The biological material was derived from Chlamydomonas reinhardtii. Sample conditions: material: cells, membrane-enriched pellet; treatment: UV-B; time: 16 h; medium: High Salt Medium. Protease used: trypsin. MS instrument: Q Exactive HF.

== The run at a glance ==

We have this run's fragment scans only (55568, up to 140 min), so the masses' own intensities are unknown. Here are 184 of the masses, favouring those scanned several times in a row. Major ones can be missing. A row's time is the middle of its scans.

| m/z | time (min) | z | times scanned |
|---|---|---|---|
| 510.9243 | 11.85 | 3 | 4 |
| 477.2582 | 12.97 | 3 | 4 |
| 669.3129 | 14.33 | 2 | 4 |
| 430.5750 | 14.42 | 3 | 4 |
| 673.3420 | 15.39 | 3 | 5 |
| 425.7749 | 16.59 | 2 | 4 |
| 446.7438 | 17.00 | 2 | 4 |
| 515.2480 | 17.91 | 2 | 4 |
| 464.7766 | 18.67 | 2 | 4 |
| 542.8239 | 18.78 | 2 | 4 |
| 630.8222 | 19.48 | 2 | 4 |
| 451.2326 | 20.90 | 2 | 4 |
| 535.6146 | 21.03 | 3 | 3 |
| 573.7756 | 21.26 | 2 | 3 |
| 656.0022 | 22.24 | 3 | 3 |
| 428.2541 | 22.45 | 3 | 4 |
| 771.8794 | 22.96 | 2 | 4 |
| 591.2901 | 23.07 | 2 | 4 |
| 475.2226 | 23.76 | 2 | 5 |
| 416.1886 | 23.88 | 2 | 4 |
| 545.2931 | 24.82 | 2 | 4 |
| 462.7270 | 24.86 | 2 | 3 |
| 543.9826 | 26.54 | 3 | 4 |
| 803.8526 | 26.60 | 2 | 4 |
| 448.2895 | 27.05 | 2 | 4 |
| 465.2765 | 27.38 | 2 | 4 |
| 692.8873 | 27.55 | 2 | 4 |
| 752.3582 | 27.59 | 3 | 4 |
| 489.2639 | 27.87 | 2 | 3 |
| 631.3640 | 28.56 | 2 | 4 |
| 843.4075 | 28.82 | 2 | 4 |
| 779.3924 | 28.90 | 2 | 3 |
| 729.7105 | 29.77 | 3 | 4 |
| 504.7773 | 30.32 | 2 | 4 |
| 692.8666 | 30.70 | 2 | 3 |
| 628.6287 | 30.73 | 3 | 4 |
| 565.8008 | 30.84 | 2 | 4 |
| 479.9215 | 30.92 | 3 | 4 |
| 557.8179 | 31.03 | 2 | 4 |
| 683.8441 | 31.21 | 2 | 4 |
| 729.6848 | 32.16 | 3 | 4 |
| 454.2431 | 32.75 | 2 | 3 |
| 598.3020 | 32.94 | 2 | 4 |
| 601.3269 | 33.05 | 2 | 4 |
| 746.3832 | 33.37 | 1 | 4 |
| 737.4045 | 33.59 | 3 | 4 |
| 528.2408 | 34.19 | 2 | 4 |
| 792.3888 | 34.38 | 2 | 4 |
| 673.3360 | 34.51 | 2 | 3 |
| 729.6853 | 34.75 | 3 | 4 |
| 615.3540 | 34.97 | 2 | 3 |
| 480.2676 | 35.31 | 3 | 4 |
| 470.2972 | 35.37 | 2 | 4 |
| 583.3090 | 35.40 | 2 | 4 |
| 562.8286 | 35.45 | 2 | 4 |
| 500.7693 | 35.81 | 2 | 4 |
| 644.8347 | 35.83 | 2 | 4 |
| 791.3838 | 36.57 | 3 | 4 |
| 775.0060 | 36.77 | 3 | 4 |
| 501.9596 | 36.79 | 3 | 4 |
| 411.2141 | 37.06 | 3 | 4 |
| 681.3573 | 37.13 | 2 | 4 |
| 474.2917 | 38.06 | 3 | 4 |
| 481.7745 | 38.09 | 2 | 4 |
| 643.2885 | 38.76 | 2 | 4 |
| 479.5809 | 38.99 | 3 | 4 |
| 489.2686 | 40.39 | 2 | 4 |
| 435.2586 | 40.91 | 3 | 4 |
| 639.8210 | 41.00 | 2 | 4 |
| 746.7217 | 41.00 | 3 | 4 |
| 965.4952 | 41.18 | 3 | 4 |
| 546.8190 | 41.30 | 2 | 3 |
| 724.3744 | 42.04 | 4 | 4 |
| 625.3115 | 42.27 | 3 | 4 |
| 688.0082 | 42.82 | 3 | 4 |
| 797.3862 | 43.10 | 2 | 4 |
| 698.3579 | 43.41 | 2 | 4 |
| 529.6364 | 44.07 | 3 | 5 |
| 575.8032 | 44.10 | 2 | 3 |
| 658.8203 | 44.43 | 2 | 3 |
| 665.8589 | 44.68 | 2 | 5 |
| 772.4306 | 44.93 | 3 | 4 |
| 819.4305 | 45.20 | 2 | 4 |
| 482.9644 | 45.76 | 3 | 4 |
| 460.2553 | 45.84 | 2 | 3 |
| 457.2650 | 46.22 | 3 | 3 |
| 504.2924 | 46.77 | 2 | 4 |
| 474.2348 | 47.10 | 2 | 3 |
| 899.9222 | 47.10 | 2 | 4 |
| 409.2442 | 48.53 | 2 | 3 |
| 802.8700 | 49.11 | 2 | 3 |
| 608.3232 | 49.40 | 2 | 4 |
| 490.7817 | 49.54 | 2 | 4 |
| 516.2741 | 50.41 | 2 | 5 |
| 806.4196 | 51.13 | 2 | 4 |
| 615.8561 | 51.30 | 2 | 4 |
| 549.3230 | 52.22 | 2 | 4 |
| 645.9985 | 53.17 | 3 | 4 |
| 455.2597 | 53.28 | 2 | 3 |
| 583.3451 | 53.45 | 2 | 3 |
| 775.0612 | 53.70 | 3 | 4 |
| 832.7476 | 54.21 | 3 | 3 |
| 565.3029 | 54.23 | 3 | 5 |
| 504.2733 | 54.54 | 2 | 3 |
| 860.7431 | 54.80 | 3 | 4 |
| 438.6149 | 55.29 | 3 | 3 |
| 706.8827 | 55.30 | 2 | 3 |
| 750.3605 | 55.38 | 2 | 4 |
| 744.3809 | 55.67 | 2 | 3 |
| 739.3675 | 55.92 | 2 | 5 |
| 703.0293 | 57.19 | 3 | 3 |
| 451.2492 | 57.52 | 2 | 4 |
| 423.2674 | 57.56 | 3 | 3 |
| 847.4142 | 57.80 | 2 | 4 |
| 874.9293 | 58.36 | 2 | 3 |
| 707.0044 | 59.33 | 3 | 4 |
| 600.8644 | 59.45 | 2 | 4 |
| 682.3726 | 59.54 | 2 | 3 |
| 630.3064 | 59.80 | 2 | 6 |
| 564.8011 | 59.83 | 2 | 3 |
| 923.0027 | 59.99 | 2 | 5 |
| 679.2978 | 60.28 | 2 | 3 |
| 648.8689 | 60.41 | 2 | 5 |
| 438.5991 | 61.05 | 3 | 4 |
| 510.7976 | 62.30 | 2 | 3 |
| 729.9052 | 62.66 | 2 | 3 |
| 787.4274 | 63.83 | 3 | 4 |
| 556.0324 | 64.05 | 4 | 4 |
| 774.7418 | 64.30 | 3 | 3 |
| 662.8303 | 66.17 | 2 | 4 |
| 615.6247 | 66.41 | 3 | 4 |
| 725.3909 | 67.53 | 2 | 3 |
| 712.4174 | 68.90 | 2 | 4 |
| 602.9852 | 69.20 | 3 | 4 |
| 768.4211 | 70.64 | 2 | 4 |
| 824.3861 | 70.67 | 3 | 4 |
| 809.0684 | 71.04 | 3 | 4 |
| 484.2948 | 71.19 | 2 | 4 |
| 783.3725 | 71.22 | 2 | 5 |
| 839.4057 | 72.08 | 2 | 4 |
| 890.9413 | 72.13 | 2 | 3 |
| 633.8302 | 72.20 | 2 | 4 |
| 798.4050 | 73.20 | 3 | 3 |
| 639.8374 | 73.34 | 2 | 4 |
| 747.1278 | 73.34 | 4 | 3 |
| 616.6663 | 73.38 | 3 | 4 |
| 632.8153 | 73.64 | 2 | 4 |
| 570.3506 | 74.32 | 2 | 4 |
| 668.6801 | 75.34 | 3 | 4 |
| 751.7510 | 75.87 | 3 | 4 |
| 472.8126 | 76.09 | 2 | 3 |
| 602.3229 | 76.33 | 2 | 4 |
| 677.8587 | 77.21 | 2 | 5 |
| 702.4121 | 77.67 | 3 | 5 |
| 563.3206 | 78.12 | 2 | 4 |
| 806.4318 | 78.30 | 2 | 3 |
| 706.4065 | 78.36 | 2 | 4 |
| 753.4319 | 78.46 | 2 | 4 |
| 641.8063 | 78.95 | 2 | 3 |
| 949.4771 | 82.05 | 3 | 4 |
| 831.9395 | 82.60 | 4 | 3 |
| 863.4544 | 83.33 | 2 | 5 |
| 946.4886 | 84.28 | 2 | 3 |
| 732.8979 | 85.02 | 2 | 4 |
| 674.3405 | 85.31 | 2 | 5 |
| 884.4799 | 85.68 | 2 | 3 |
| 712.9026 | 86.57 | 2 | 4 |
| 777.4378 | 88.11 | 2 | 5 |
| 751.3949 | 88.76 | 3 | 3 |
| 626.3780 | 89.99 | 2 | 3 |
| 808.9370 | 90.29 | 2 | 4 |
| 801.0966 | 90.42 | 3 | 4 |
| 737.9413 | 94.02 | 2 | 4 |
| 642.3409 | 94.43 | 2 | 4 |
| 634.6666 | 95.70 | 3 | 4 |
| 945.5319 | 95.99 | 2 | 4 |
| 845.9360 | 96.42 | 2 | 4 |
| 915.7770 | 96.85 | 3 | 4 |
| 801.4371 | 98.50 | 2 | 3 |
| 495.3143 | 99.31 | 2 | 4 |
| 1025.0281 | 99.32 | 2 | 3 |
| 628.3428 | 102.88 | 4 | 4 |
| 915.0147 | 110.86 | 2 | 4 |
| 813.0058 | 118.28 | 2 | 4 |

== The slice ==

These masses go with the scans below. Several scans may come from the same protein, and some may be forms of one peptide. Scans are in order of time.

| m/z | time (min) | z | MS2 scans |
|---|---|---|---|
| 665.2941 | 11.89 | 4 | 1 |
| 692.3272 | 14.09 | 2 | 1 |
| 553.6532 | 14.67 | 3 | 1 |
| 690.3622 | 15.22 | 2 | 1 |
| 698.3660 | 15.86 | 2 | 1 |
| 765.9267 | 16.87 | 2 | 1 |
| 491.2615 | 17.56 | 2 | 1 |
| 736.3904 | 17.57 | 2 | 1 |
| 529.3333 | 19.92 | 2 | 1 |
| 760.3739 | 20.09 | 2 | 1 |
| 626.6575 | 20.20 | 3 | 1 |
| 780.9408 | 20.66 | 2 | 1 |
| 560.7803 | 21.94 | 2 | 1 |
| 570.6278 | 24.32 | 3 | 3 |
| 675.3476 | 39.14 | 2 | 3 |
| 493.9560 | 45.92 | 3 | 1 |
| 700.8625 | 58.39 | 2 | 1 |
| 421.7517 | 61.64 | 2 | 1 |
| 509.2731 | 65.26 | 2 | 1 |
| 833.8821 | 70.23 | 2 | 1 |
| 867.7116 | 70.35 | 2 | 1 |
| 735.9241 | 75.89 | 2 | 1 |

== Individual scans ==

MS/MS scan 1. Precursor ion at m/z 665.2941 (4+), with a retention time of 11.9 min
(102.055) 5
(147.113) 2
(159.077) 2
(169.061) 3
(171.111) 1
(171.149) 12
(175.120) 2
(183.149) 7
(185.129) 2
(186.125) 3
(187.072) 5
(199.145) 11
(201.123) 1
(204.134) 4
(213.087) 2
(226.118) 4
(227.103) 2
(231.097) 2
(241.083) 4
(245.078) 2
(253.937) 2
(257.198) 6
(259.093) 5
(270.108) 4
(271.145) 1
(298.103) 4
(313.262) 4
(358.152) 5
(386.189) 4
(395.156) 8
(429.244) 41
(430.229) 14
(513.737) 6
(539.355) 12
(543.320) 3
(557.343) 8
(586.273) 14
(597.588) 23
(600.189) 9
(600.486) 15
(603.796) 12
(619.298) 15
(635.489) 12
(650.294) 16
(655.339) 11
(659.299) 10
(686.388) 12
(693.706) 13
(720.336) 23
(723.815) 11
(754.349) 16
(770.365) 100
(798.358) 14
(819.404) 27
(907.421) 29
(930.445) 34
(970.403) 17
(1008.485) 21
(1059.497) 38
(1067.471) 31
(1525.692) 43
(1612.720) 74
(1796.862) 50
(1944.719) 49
Peaks accounted for: y1 +K 147.113 | y2 +G 204.134 | y4 +PQ 429.244 | y5 +K 557.343 | y6 +E 686.388 | y8 +ED 930.445 | y9 +E 1059.497 | y11++ +EE 659.299 | y12++ +E 723.815 | b2 +EG 187.072 | y2-H2O 186.125 | y11-H2O++ 650.294 | b2-H2O 169.061 | b3-H2O 298.103 | b4-H2O 395.156 | a1 102.055 | a2 159.077
Candidate: EGEPIGKDAGEEEEEEEDEKPQGK - fairly confident
Likely co-fragmented peptide: VVAISSNSTQTHPQDGPEK, 3+, precursor 665.66. Ions: b2 199.145 | y4 430.229 | y7 770.365 | y14 1525.692 | y15 1612.720

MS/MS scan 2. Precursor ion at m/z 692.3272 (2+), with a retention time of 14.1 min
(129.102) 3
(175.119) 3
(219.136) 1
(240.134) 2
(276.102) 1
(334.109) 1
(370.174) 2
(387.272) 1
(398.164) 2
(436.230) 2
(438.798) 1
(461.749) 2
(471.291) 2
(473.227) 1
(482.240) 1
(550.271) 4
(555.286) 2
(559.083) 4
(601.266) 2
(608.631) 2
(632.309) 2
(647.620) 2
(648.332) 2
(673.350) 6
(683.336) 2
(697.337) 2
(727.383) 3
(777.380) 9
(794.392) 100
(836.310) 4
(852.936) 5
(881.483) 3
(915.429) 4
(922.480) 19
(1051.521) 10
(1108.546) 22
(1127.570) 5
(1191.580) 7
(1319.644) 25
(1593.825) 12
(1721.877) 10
Peaks accounted for: y1 +R 175.119 | y3 +NF 436.230 | y4 +N 550.271 | y5 +F 697.337 | y6 +P 794.392 | y7 +K 922.480 | y7++ 461.749 | y8 +E 1051.521 | y9 +G 1108.546 | b3 +GAM[Oxidation] 276.102 | y6-NH3 777.380 | y10-CH4SO 1191.580 | b5-CH4SO 398.164
Candidate: GAM[Oxidation]GEKPFNNFR - confident

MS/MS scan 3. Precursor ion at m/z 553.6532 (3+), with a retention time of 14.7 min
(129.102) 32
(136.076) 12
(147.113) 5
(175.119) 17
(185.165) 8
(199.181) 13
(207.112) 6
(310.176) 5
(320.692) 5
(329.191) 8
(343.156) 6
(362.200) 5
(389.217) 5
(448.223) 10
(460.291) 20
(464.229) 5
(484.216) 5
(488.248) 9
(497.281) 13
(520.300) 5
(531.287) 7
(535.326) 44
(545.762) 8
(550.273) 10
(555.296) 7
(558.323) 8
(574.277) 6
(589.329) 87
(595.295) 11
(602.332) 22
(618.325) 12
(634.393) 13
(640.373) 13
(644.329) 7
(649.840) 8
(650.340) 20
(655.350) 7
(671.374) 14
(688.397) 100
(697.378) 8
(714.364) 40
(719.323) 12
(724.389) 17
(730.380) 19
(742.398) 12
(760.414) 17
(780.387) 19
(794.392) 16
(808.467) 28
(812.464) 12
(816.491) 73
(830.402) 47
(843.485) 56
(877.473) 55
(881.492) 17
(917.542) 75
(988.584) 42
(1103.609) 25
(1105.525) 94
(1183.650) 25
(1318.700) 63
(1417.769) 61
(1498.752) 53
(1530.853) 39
Peaks accounted for: y1 +R 175.119 | y4 +SVV 460.291 | y5 +E 589.329 | y6 +V 688.397 | y7 +K 816.491 | y8 +T 917.542 | y9 +A 988.584 | y11++ +TN 602.332 | y12 +D 1318.700 | y13 +V 1417.769 | y14 +L 1530.853 | b6 671.374 | b7 +A 742.398 | b7-H2O 724.389
Candidate: KLVDTNATKVESVVR - confident

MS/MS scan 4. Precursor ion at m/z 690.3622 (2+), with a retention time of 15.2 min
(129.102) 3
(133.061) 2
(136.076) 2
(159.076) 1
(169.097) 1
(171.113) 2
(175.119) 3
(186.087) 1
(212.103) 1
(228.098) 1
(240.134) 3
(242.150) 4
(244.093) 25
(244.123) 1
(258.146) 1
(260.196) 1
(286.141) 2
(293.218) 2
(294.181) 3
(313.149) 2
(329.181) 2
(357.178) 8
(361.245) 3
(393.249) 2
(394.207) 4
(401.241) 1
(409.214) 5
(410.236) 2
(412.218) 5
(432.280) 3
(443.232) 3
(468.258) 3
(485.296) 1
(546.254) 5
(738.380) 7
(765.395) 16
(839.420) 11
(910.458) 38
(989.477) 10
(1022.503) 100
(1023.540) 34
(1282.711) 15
Peaks accounted for: y2 +FK 294.181 | y3 +D 409.214 | y6 +SNK 738.380 | y7 +T 839.420 | y8 +A 910.458 | y9 +L 1023.540 | b2 +DQ 244.093 | b3 +I 357.178 | y1-H2O 129.102 | a3 329.181
Candidate: DQILATSNKDFK - confident

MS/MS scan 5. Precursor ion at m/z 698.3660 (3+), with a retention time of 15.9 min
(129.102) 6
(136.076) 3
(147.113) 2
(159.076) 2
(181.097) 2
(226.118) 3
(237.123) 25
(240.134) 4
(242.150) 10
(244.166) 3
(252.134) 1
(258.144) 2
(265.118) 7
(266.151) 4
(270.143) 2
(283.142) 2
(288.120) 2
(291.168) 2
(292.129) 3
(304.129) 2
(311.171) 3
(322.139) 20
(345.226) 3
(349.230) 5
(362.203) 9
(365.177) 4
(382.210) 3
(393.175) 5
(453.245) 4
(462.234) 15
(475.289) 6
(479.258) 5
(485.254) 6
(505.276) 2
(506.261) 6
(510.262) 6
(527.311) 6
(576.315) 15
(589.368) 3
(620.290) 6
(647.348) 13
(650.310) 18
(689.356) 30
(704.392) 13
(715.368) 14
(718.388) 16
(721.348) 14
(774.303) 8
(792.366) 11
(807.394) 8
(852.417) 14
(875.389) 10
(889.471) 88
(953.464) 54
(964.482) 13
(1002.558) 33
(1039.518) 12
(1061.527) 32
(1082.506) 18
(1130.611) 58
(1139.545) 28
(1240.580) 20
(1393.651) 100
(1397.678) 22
Peaks accounted for: y1 +K 147.113 | y3 +GS 291.168 | y4 +A 362.203 | y6 +GS 506.261 | y8 +GS 650.310 | y9 +A 721.348 | y12 +TAA 964.482 | y13 +P 1061.527 | b3 +AAV 242.150 | y1-H2O 129.102
Candidate: AAVAPPAPAAAAAPTAAAGSGSAGSK picked at isotope +2 - fairly confident

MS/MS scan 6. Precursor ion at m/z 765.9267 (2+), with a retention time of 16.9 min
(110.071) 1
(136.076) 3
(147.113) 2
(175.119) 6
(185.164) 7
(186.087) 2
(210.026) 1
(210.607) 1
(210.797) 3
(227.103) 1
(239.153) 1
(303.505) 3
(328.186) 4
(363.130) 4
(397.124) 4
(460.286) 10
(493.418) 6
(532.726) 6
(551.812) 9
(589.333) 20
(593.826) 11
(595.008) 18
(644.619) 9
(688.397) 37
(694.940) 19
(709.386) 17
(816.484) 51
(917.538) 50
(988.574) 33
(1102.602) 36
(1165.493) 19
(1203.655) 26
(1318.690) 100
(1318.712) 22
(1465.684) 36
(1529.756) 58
Compared with scan 3, this peptide measures about 128.10 Da lighter. The peaks in common include scan 3's y1, y4, y5, y6, y7, y8, y9 and y12.
Peaks accounted for: y1 +R 175.119 | y4 +SVV 460.286 | y5 +E 589.333 | y6 +V 688.397 | y7 +K 816.484 | y8 +T 917.538 | y9 +A 988.574 | y10++ +N 551.812 | y11 +T 1203.655 | y12 +D 1318.690 | y13++ +V 709.386 | b3 +LVD 328.186 | y11-NH3++ 593.826 | a2 185.164 | internal NA 186.087
Candidate: LVDTNATKVESVVR - confident

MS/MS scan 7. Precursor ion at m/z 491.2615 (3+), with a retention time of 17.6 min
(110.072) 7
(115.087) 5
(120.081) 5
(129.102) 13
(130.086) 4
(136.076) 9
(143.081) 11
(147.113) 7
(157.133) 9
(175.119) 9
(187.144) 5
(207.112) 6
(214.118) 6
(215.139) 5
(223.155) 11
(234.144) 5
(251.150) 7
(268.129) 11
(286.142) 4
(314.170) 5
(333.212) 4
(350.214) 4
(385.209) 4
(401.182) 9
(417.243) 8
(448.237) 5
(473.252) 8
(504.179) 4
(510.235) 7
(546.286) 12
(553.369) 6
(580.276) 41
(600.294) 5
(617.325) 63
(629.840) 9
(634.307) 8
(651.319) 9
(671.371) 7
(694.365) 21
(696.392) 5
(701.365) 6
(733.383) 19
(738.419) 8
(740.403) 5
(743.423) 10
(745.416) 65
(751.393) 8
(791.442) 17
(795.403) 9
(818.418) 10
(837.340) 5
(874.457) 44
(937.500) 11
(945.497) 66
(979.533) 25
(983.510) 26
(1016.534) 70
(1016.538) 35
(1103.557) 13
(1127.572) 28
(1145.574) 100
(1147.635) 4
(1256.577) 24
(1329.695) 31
Peaks accounted for: y1 +R 175.119 | y3 +LE 417.243 | y4 +E 546.286 | y5 +A 617.325 | y6 +K 745.416 | y7 +E 874.457 | y8 +A 945.497 | y8++ 473.252 | y9 +A 1016.538 | y10 +E 1145.574 | y11++ +I 629.840 | y12 +A 1329.695 | b2 +AA 143.081 | b3 +A 214.118 | y5-NH3 600.294 | y10-H2O 1127.572 | a2 115.087 | internal AIE 314.170 | internal AAIE 385.209
Candidate: AAAIEAAEKAELER - confident

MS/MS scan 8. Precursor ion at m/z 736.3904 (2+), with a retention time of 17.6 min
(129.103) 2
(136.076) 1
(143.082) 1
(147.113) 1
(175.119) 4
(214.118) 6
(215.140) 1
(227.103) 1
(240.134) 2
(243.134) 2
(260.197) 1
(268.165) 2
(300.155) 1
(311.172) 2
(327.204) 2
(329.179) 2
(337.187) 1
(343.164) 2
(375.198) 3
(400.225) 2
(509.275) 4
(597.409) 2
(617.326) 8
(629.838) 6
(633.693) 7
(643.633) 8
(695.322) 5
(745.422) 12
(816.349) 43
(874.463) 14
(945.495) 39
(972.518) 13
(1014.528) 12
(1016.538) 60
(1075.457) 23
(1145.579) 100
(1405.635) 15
The same neutral mass as scan 7, at another charge and at about the same time. Shared peaks include that scan's y1, y5, y6, y7, y8, y9, y10 and y11++.
Peaks accounted for: y1 +R 175.119 | y5 617.326 | y6 +K 745.422 | y7 +E 874.463 | y8 +A 945.495 | y9 +A 1016.538 | y10 +E 1145.579 | y11++ +I 629.838 | b2 +AA 143.082 | b3 +A 214.118 | b4 +I 327.204 | b6-H2O 509.275 | internal IE-CO 215.140 | internal IE 243.134
Candidate: AAAIEAAEKAELER - confident

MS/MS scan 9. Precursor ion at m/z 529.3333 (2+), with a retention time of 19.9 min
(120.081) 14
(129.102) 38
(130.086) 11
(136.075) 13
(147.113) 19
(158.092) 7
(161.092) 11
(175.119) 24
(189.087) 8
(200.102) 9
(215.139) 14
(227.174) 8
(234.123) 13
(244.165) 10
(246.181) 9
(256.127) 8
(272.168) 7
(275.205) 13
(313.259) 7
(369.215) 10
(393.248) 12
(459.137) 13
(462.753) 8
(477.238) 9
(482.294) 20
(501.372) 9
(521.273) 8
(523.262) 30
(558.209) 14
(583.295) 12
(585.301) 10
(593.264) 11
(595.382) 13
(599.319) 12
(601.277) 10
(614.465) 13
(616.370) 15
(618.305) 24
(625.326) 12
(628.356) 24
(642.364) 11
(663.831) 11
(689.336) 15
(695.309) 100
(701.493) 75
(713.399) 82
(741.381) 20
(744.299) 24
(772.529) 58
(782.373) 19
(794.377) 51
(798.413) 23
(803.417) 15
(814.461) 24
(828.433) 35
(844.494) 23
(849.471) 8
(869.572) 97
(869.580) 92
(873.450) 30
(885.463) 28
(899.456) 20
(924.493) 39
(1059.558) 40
Peaks accounted for: y1 +K 147.113 | y2 +K 275.205 | y4 +LL 501.372 | y5 +I 614.465 | y6 +S 701.493 | y7 +A 772.529 | y8 +P 869.580 | b2 +TS 189.087 | y1-H2O 129.102 | y1-NH3 130.086 | a2 161.092 | internal SPA 256.127 | internal PASI 369.215 | internal PASIL 482.294 | internal PASILL 595.382
Candidate: TSPASILLKK - confident

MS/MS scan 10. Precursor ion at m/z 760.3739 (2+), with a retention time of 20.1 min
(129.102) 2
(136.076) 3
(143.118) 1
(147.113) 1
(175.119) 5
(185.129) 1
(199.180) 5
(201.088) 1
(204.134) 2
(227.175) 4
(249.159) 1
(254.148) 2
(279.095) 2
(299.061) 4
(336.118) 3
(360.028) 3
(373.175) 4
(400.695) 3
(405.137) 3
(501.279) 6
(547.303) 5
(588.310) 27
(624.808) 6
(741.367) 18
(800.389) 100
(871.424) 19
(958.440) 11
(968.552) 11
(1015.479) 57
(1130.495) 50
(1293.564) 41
Peaks accounted for: y1 +R 175.119 | y5 501.279 | y6 +S 588.310 | y8 +PD 800.389 | y8++ 400.695 | y9 +A 871.424 | y10 +S 958.440 | y11 +G 1015.479 | y12 +D 1130.495 | y13 +Y 1293.564 | b2 +LL 227.175 | a2 199.180 | internal YD 279.095 | internal YDG 336.118 | Y immonium 136.076
Candidate: LLYDGSAPDSPASAR - confident

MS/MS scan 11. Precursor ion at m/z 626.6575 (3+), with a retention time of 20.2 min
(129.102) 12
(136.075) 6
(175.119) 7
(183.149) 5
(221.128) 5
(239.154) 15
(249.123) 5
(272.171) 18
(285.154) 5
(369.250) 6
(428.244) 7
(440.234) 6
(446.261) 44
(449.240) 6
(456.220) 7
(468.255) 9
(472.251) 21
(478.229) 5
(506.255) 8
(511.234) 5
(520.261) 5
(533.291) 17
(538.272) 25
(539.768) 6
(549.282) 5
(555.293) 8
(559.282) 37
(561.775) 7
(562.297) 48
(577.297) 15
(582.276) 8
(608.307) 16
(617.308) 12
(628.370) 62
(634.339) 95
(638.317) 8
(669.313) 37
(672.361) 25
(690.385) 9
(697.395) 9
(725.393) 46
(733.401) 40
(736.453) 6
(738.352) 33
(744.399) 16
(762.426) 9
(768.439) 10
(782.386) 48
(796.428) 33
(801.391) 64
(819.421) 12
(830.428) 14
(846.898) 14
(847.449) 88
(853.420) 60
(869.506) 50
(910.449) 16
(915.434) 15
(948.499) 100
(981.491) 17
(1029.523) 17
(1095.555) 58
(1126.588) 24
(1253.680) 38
Peaks accounted for: y1 +R 175.119 | y2 +P 272.171 | y4 +HE 538.272 | y5 +M 669.313 | y8 +QAL 981.491 | y10++ +AT 577.297 | b4 468.255 | b5 +S 555.293 | b7 +AV 725.393 | b8 +A 796.428 | b9++ +T 449.240 | y4-H2O 520.261 | b6-H2O 608.307 | b9-H2O++ 440.234 | a7 697.395 | a8 768.439 | internal LMHE 511.234
Candidate: RPVDSAVATQALMHEPR - confident
Likely co-fragmented peptide: GVFTNVTSPTTK, 2+, precursor 626.33. Ions: y4 446.261 | y5 533.291 | y6 634.339 | y8 847.449 | y9 948.499

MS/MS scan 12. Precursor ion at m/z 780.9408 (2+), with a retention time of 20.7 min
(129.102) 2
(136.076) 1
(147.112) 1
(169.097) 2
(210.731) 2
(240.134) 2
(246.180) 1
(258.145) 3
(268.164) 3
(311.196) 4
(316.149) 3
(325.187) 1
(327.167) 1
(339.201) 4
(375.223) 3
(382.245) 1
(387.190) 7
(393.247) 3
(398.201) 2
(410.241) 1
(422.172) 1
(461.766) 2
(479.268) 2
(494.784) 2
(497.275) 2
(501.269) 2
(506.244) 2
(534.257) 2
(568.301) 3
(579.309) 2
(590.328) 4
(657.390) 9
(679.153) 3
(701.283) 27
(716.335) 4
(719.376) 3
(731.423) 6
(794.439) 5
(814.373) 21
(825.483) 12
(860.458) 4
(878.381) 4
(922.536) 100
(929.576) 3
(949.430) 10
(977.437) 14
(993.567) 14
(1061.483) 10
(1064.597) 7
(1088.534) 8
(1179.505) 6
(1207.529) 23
Peaks accounted for: y1 +K 147.112 | y7 657.390 | y9 +PA 825.483 | y10 +P 922.536 | y10++ 461.766 | y11 +A 993.567 | y12 +A 1064.597 | b4 327.167 | b5 +A 398.201 | b6 +V 497.275 | b7 +A 568.301 | y1-H2O 129.102 | b6-H2O 479.268 | internal AP 169.097 | internal AAP 240.134 | internal PAV 268.164 | internal PAGV 325.187 | internal APAV 339.201 | internal PAVAA 410.241
Candidate: SAAPAVAAPPAPAGVVSK - fairly confident

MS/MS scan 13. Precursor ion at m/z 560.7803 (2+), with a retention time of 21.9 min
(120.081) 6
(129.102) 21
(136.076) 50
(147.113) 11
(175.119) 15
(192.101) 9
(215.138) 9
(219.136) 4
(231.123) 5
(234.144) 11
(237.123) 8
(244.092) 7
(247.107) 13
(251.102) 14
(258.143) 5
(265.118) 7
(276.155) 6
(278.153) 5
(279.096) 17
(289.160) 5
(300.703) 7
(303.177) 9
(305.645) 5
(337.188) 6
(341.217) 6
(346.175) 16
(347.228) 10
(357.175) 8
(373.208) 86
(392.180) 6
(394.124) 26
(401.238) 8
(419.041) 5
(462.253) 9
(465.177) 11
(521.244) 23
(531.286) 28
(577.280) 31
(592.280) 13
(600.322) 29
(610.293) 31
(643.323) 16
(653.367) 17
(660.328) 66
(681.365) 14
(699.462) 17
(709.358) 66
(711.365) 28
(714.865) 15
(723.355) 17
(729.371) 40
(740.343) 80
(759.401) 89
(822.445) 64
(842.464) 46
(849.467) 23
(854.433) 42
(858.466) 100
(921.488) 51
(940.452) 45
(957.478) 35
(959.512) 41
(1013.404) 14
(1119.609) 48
Peaks accounted for: y1 +K 147.113 | y2 +E 276.155 | y3 +P 373.208 | y6 +ENL 729.371 | y7 +I 842.464 | y8 +D 957.478 | b2 +YD 279.096 | b3 +I 392.180 | y1-H2O 129.102 | y2-H2O 258.143 | y6-H2O 711.365 | y8-NH3 940.452 | a2 251.102 | internal IEN 357.175 | Y immonium 136.076
Candidate: YDIENLPEK - confident

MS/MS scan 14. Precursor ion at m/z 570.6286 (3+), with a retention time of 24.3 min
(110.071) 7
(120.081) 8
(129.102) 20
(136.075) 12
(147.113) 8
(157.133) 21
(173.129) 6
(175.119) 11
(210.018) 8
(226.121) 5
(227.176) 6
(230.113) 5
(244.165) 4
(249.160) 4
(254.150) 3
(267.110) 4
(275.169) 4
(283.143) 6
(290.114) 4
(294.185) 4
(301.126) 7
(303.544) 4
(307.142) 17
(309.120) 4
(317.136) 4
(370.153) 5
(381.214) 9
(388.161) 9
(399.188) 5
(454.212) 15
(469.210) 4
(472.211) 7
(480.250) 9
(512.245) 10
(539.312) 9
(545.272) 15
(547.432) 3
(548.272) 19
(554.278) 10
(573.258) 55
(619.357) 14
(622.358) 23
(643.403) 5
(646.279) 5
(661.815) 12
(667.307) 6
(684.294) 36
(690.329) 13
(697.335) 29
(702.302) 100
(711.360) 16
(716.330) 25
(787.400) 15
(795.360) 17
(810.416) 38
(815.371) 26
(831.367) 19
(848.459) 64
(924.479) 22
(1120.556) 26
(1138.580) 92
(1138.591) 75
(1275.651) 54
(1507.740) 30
Peaks accounted for: y1 +K 147.113 | y2 +C[Carbamidomethyl] 307.142 | y3 +F 454.212 | y5 +KD 697.335 | y6 +I 810.416 | y9 +SQI 1138.591 | y10 +H 1275.651 | y1-H2O 129.102 | y2-NH3 290.114 | y12-H2O 1507.740 | b3-H2O 254.150 | b5-H2O 554.278 | a2 157.133 | a3 244.165 | internal SYH-H2O 370.153 | internal SYH 388.161 | H immonium 110.071 | F immonium 120.081 | Y immonium 136.075
Candidate: AISYHSQIIKDFC[Carbamidomethyl]K - confident

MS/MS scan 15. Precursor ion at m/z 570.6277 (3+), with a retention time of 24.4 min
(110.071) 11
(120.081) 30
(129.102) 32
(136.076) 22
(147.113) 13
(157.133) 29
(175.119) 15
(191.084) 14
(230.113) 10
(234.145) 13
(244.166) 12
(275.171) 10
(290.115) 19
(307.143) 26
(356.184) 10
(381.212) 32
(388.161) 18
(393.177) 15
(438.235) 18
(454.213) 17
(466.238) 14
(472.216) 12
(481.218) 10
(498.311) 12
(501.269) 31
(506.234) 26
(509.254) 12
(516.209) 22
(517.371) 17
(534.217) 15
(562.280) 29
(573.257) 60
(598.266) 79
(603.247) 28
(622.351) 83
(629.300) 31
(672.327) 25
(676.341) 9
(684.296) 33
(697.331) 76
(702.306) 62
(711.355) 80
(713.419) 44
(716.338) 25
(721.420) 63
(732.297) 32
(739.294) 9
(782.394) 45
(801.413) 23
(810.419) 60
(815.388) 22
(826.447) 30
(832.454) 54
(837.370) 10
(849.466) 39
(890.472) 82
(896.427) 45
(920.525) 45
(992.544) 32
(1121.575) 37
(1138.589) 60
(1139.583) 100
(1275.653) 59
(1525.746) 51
Same precursor as scan 14 and at about the same time. The peaks in common include scan 14's y1, y2, y3, y5, y6, y9 and y10.
Peaks accounted for: y1 +K 147.113 | y2 +C[Carbamidomethyl] 307.143 | y3 +F 454.213 | y5 +KD 697.331 | y6 +I 810.419 | y9 +SQI 1138.589 | y10 +H 1275.653 | y12 +SY 1525.746 | y12+++ 509.254 | y1-H2O 129.102 | y2-NH3 290.115 | y9-NH3 1121.575 | y11-NH3++ 711.355 | a2 157.133 | a3 244.166 | internal SYH 388.161 | internal HSQI 466.238 | H immonium 110.071 | F immonium 120.081 | Y immonium 136.076
Candidate: AISYHSQIIKDFC[Carbamidomethyl]K - confident

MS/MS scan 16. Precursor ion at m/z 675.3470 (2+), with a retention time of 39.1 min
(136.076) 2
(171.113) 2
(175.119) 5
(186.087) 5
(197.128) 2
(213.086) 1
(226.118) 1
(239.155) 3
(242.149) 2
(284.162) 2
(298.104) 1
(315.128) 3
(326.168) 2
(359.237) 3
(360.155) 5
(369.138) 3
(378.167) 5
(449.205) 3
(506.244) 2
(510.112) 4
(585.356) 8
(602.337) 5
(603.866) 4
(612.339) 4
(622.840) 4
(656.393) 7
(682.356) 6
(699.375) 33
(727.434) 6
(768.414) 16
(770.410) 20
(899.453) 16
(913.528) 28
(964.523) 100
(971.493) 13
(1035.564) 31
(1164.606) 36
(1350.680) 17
Peaks accounted for: y1 +R 175.119 | y6 768.414 | y8 +PV 964.523 | y9 +A 1035.564 | y10 +E 1164.606 | b2 +GQ 186.087 | b3 +E 315.128 | b3-NH3 298.104 | b4-NH3 369.138 | internal PV 197.128 | internal PVS 284.162 | Y immonium 136.076
Candidate: GQEAPVSYVMIR - fairly confident

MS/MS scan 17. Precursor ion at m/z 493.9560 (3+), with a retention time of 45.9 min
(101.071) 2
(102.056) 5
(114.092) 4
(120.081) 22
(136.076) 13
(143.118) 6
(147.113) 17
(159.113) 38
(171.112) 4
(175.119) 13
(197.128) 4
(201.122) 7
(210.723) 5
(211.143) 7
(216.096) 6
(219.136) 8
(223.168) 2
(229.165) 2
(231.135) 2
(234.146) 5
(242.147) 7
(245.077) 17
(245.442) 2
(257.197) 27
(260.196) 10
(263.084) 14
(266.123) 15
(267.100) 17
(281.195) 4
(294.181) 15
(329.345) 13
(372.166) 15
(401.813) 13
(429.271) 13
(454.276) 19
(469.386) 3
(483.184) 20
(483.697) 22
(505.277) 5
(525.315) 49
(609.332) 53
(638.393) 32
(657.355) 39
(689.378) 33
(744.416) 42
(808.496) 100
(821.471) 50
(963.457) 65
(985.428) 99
Peaks accounted for: y1 +K 147.113 | y2 +L 260.196 | y4 +GH 454.276 | y5 +A 525.315 | y6 +I 638.393 | y8 +AV 808.496 | b10-NH3++ 505.277 | a2 159.113 | internal IAG 242.147 | internal AGH 266.123 | E immonium 102.056
Candidate: SVDELKAVIAGHLK - fairly confident

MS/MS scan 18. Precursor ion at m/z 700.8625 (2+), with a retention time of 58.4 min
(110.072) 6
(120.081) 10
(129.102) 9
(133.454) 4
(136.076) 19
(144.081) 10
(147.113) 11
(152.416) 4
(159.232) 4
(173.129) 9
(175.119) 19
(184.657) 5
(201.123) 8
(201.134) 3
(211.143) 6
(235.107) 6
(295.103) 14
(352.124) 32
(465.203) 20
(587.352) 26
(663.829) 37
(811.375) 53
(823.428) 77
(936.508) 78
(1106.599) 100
Peaks accounted for: y1 +R 175.119 | y7 823.428 | y8 +I 936.508 | y10 +GL 1106.599 | b2 +[Formyl]-EH 295.103 | b3 +G 352.124 | b4 +L 465.203 | H immonium 110.072 | F immonium 120.081
Candidate: [Formyl]-EHGLIFLETSAR - tentative

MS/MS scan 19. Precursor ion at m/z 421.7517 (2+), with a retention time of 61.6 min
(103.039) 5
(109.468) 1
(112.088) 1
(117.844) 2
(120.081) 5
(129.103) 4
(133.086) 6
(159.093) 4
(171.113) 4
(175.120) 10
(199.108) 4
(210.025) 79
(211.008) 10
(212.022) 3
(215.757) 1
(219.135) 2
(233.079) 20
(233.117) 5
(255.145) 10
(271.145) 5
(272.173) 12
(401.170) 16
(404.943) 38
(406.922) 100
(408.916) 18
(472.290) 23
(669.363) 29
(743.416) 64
Peaks accounted for: none
Candidate: unknown

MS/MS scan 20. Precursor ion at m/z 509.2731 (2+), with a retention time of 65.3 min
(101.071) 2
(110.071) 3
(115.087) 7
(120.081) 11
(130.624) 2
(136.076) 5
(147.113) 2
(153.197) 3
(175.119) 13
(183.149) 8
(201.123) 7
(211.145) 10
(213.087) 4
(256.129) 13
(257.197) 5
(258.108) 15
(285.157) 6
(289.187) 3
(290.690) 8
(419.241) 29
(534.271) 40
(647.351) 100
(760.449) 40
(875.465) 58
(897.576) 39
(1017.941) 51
Peaks accounted for: y1 +R 175.119 | y3 +LM 419.241 | y4 +D 534.271 | y5 +L 647.351 | y6 +L 760.449 | y7 +D 875.465 | b3 +AAD 258.108 | a2 115.087
Candidate: AADLLDLMR - confident

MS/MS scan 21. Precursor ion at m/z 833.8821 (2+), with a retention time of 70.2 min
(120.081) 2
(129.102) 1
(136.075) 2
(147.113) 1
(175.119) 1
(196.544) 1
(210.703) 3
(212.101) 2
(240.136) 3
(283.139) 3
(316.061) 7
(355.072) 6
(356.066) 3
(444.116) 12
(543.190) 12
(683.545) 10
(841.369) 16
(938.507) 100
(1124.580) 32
Peaks accounted for: y1 +R 175.119 | y8 938.507 | y10 +AD 1124.580 | b3 +C[Pyro-carbamidomethyl]GD 316.061 | b4 +Q 444.116 | b5 +V 543.190 | F immonium 120.081 | Y immonium 136.075
Candidate: C[Pyro-carbamidomethyl]GDQVADPTAAFYLR - tentative

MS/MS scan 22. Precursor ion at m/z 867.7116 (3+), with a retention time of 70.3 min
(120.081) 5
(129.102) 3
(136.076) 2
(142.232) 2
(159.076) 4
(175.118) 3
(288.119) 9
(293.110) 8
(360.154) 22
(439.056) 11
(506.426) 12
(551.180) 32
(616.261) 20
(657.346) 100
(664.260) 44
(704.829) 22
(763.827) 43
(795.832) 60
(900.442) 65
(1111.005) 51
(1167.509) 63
Peaks accounted for: none
Candidate: unknown

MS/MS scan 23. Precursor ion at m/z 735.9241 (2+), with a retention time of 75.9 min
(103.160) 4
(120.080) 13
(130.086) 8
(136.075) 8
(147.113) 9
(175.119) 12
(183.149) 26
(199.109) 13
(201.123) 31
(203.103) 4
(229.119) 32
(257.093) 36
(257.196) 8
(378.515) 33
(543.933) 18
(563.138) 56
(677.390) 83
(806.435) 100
Peaks accounted for: y1 +K 147.113 | y7 677.390 | y8 +E 806.435 | b2 +DL 229.119 | y1-NH3 130.086 | a2 201.123
Candidate: DLLPIIEGSVVSTK - fairly confident

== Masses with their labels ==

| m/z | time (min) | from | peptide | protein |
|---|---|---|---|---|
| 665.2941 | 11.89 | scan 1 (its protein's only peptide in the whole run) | EGEPIGKDAGEEEEEEEDEKPQGK | SET domain-containing protein (A0A2K3DEE8) (rests on one peptide) |
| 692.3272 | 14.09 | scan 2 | GAM[Oxidation]GEKPFNNFR | Uncharacterized protein (A8I547) |
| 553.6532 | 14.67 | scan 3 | KLVDTNATKVESVVR | Large ribosomal subunit protein uL11c (A8ICE4) |
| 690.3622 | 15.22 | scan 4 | DQILATSNKDFK | Peptidase M16C associated domain-containing protein (A0A2K3E651) |
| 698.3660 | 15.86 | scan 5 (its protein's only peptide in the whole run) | AAVAPPAPAAAAAPTAAAGSGSAGSK picked at isotope +2 | CobW C-terminal domain-containing protein (A0A2K3D584) (rests on one peptide) |
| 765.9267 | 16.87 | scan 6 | LVDTNATKVESVVR | Large ribosomal subunit protein uL11c (A8ICE4) |
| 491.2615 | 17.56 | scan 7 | AAAIEAAEKAELER | Peptidase M16C associated domain-containing protein (A0A2K3E651) |
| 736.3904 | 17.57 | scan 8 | AAAIEAAEKAELER | Peptidase M16C associated domain-containing protein (A0A2K3E651) |
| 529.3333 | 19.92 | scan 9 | TSPASILLKK | Large ribosomal subunit protein uL11c (A8ICE4) |
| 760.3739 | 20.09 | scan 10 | LLYDGSAPDSPASAR | SET domain-containing protein (A0A2K3CTQ7) |
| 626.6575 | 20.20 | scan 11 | RPVDSAVATQALMHEPR | Peptidase M16C associated domain-containing protein (A0A2K3E651) |
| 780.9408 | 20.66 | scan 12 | SAAPAVAAPPAPAGVVSK | Peptidase M16C associated domain-containing protein (A0A2K3E651) |
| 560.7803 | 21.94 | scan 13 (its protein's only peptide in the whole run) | YDIENLPEK | TMEM205-like domain-containing protein (A0A2K3D8G1) (rests on one peptide) |
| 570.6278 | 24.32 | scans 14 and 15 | AISYHSQIIKDFC[Carbamidomethyl]K | Uncharacterized protein (A8I547) |
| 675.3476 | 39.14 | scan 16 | GQEAPVSYVMIR | Peptidase M16C associated domain-containing protein (A0A2K3E651) |
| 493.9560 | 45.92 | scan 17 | SVDELKAVIAGHLK | Uncharacterized protein (A0A2K3E4N7) |
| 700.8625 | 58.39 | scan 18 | [Formyl]-EHGLIFLETSAR (only a guess) | YPTC4, if the peptide is right |
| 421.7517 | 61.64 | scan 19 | unknown | - |
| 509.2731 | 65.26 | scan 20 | AADLLDLMR | Peptidase M16C associated domain-containing protein (A0A2K3E651) |
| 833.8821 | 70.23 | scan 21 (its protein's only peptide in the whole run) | C[Pyro-carbamidomethyl]GDQVADPTAAFYLR (only a guess) | Uncharacterized protein (A8JF88), if the peptide is right (rests on one peptide) |
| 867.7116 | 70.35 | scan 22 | unknown | - |
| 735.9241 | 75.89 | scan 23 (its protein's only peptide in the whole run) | DLLPIIEGSVVSTK | Uncharacterized protein (A0A2K3D2K1) (rests on one peptide) |

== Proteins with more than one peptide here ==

- Scans 2, 14 and 15: 2 peptides of Uncharacterized protein (CHLRE_05g242400v5, A8I547). These scans cover residues 87-98 and 101-114 of its 141 residues.
- Scans 3, 6 and 9: 3 peptides of Large ribosomal subunit protein uL11c (CHLRE_10g423650v5, A8ICE4). These scans cover residues 107-116 and 147-161 of its 176 residues.
- Scans 4, 7, 8, 11, 12, 16 and 20: 6 peptides of Peptidase M16C associated domain-containing protein (CHLRE_01g020918v5, A0A2K3E651). These scans cover residues 73-90, 334-350, 569-582, 718-729, 737-745 and 1035-1046 of its 1088 residues.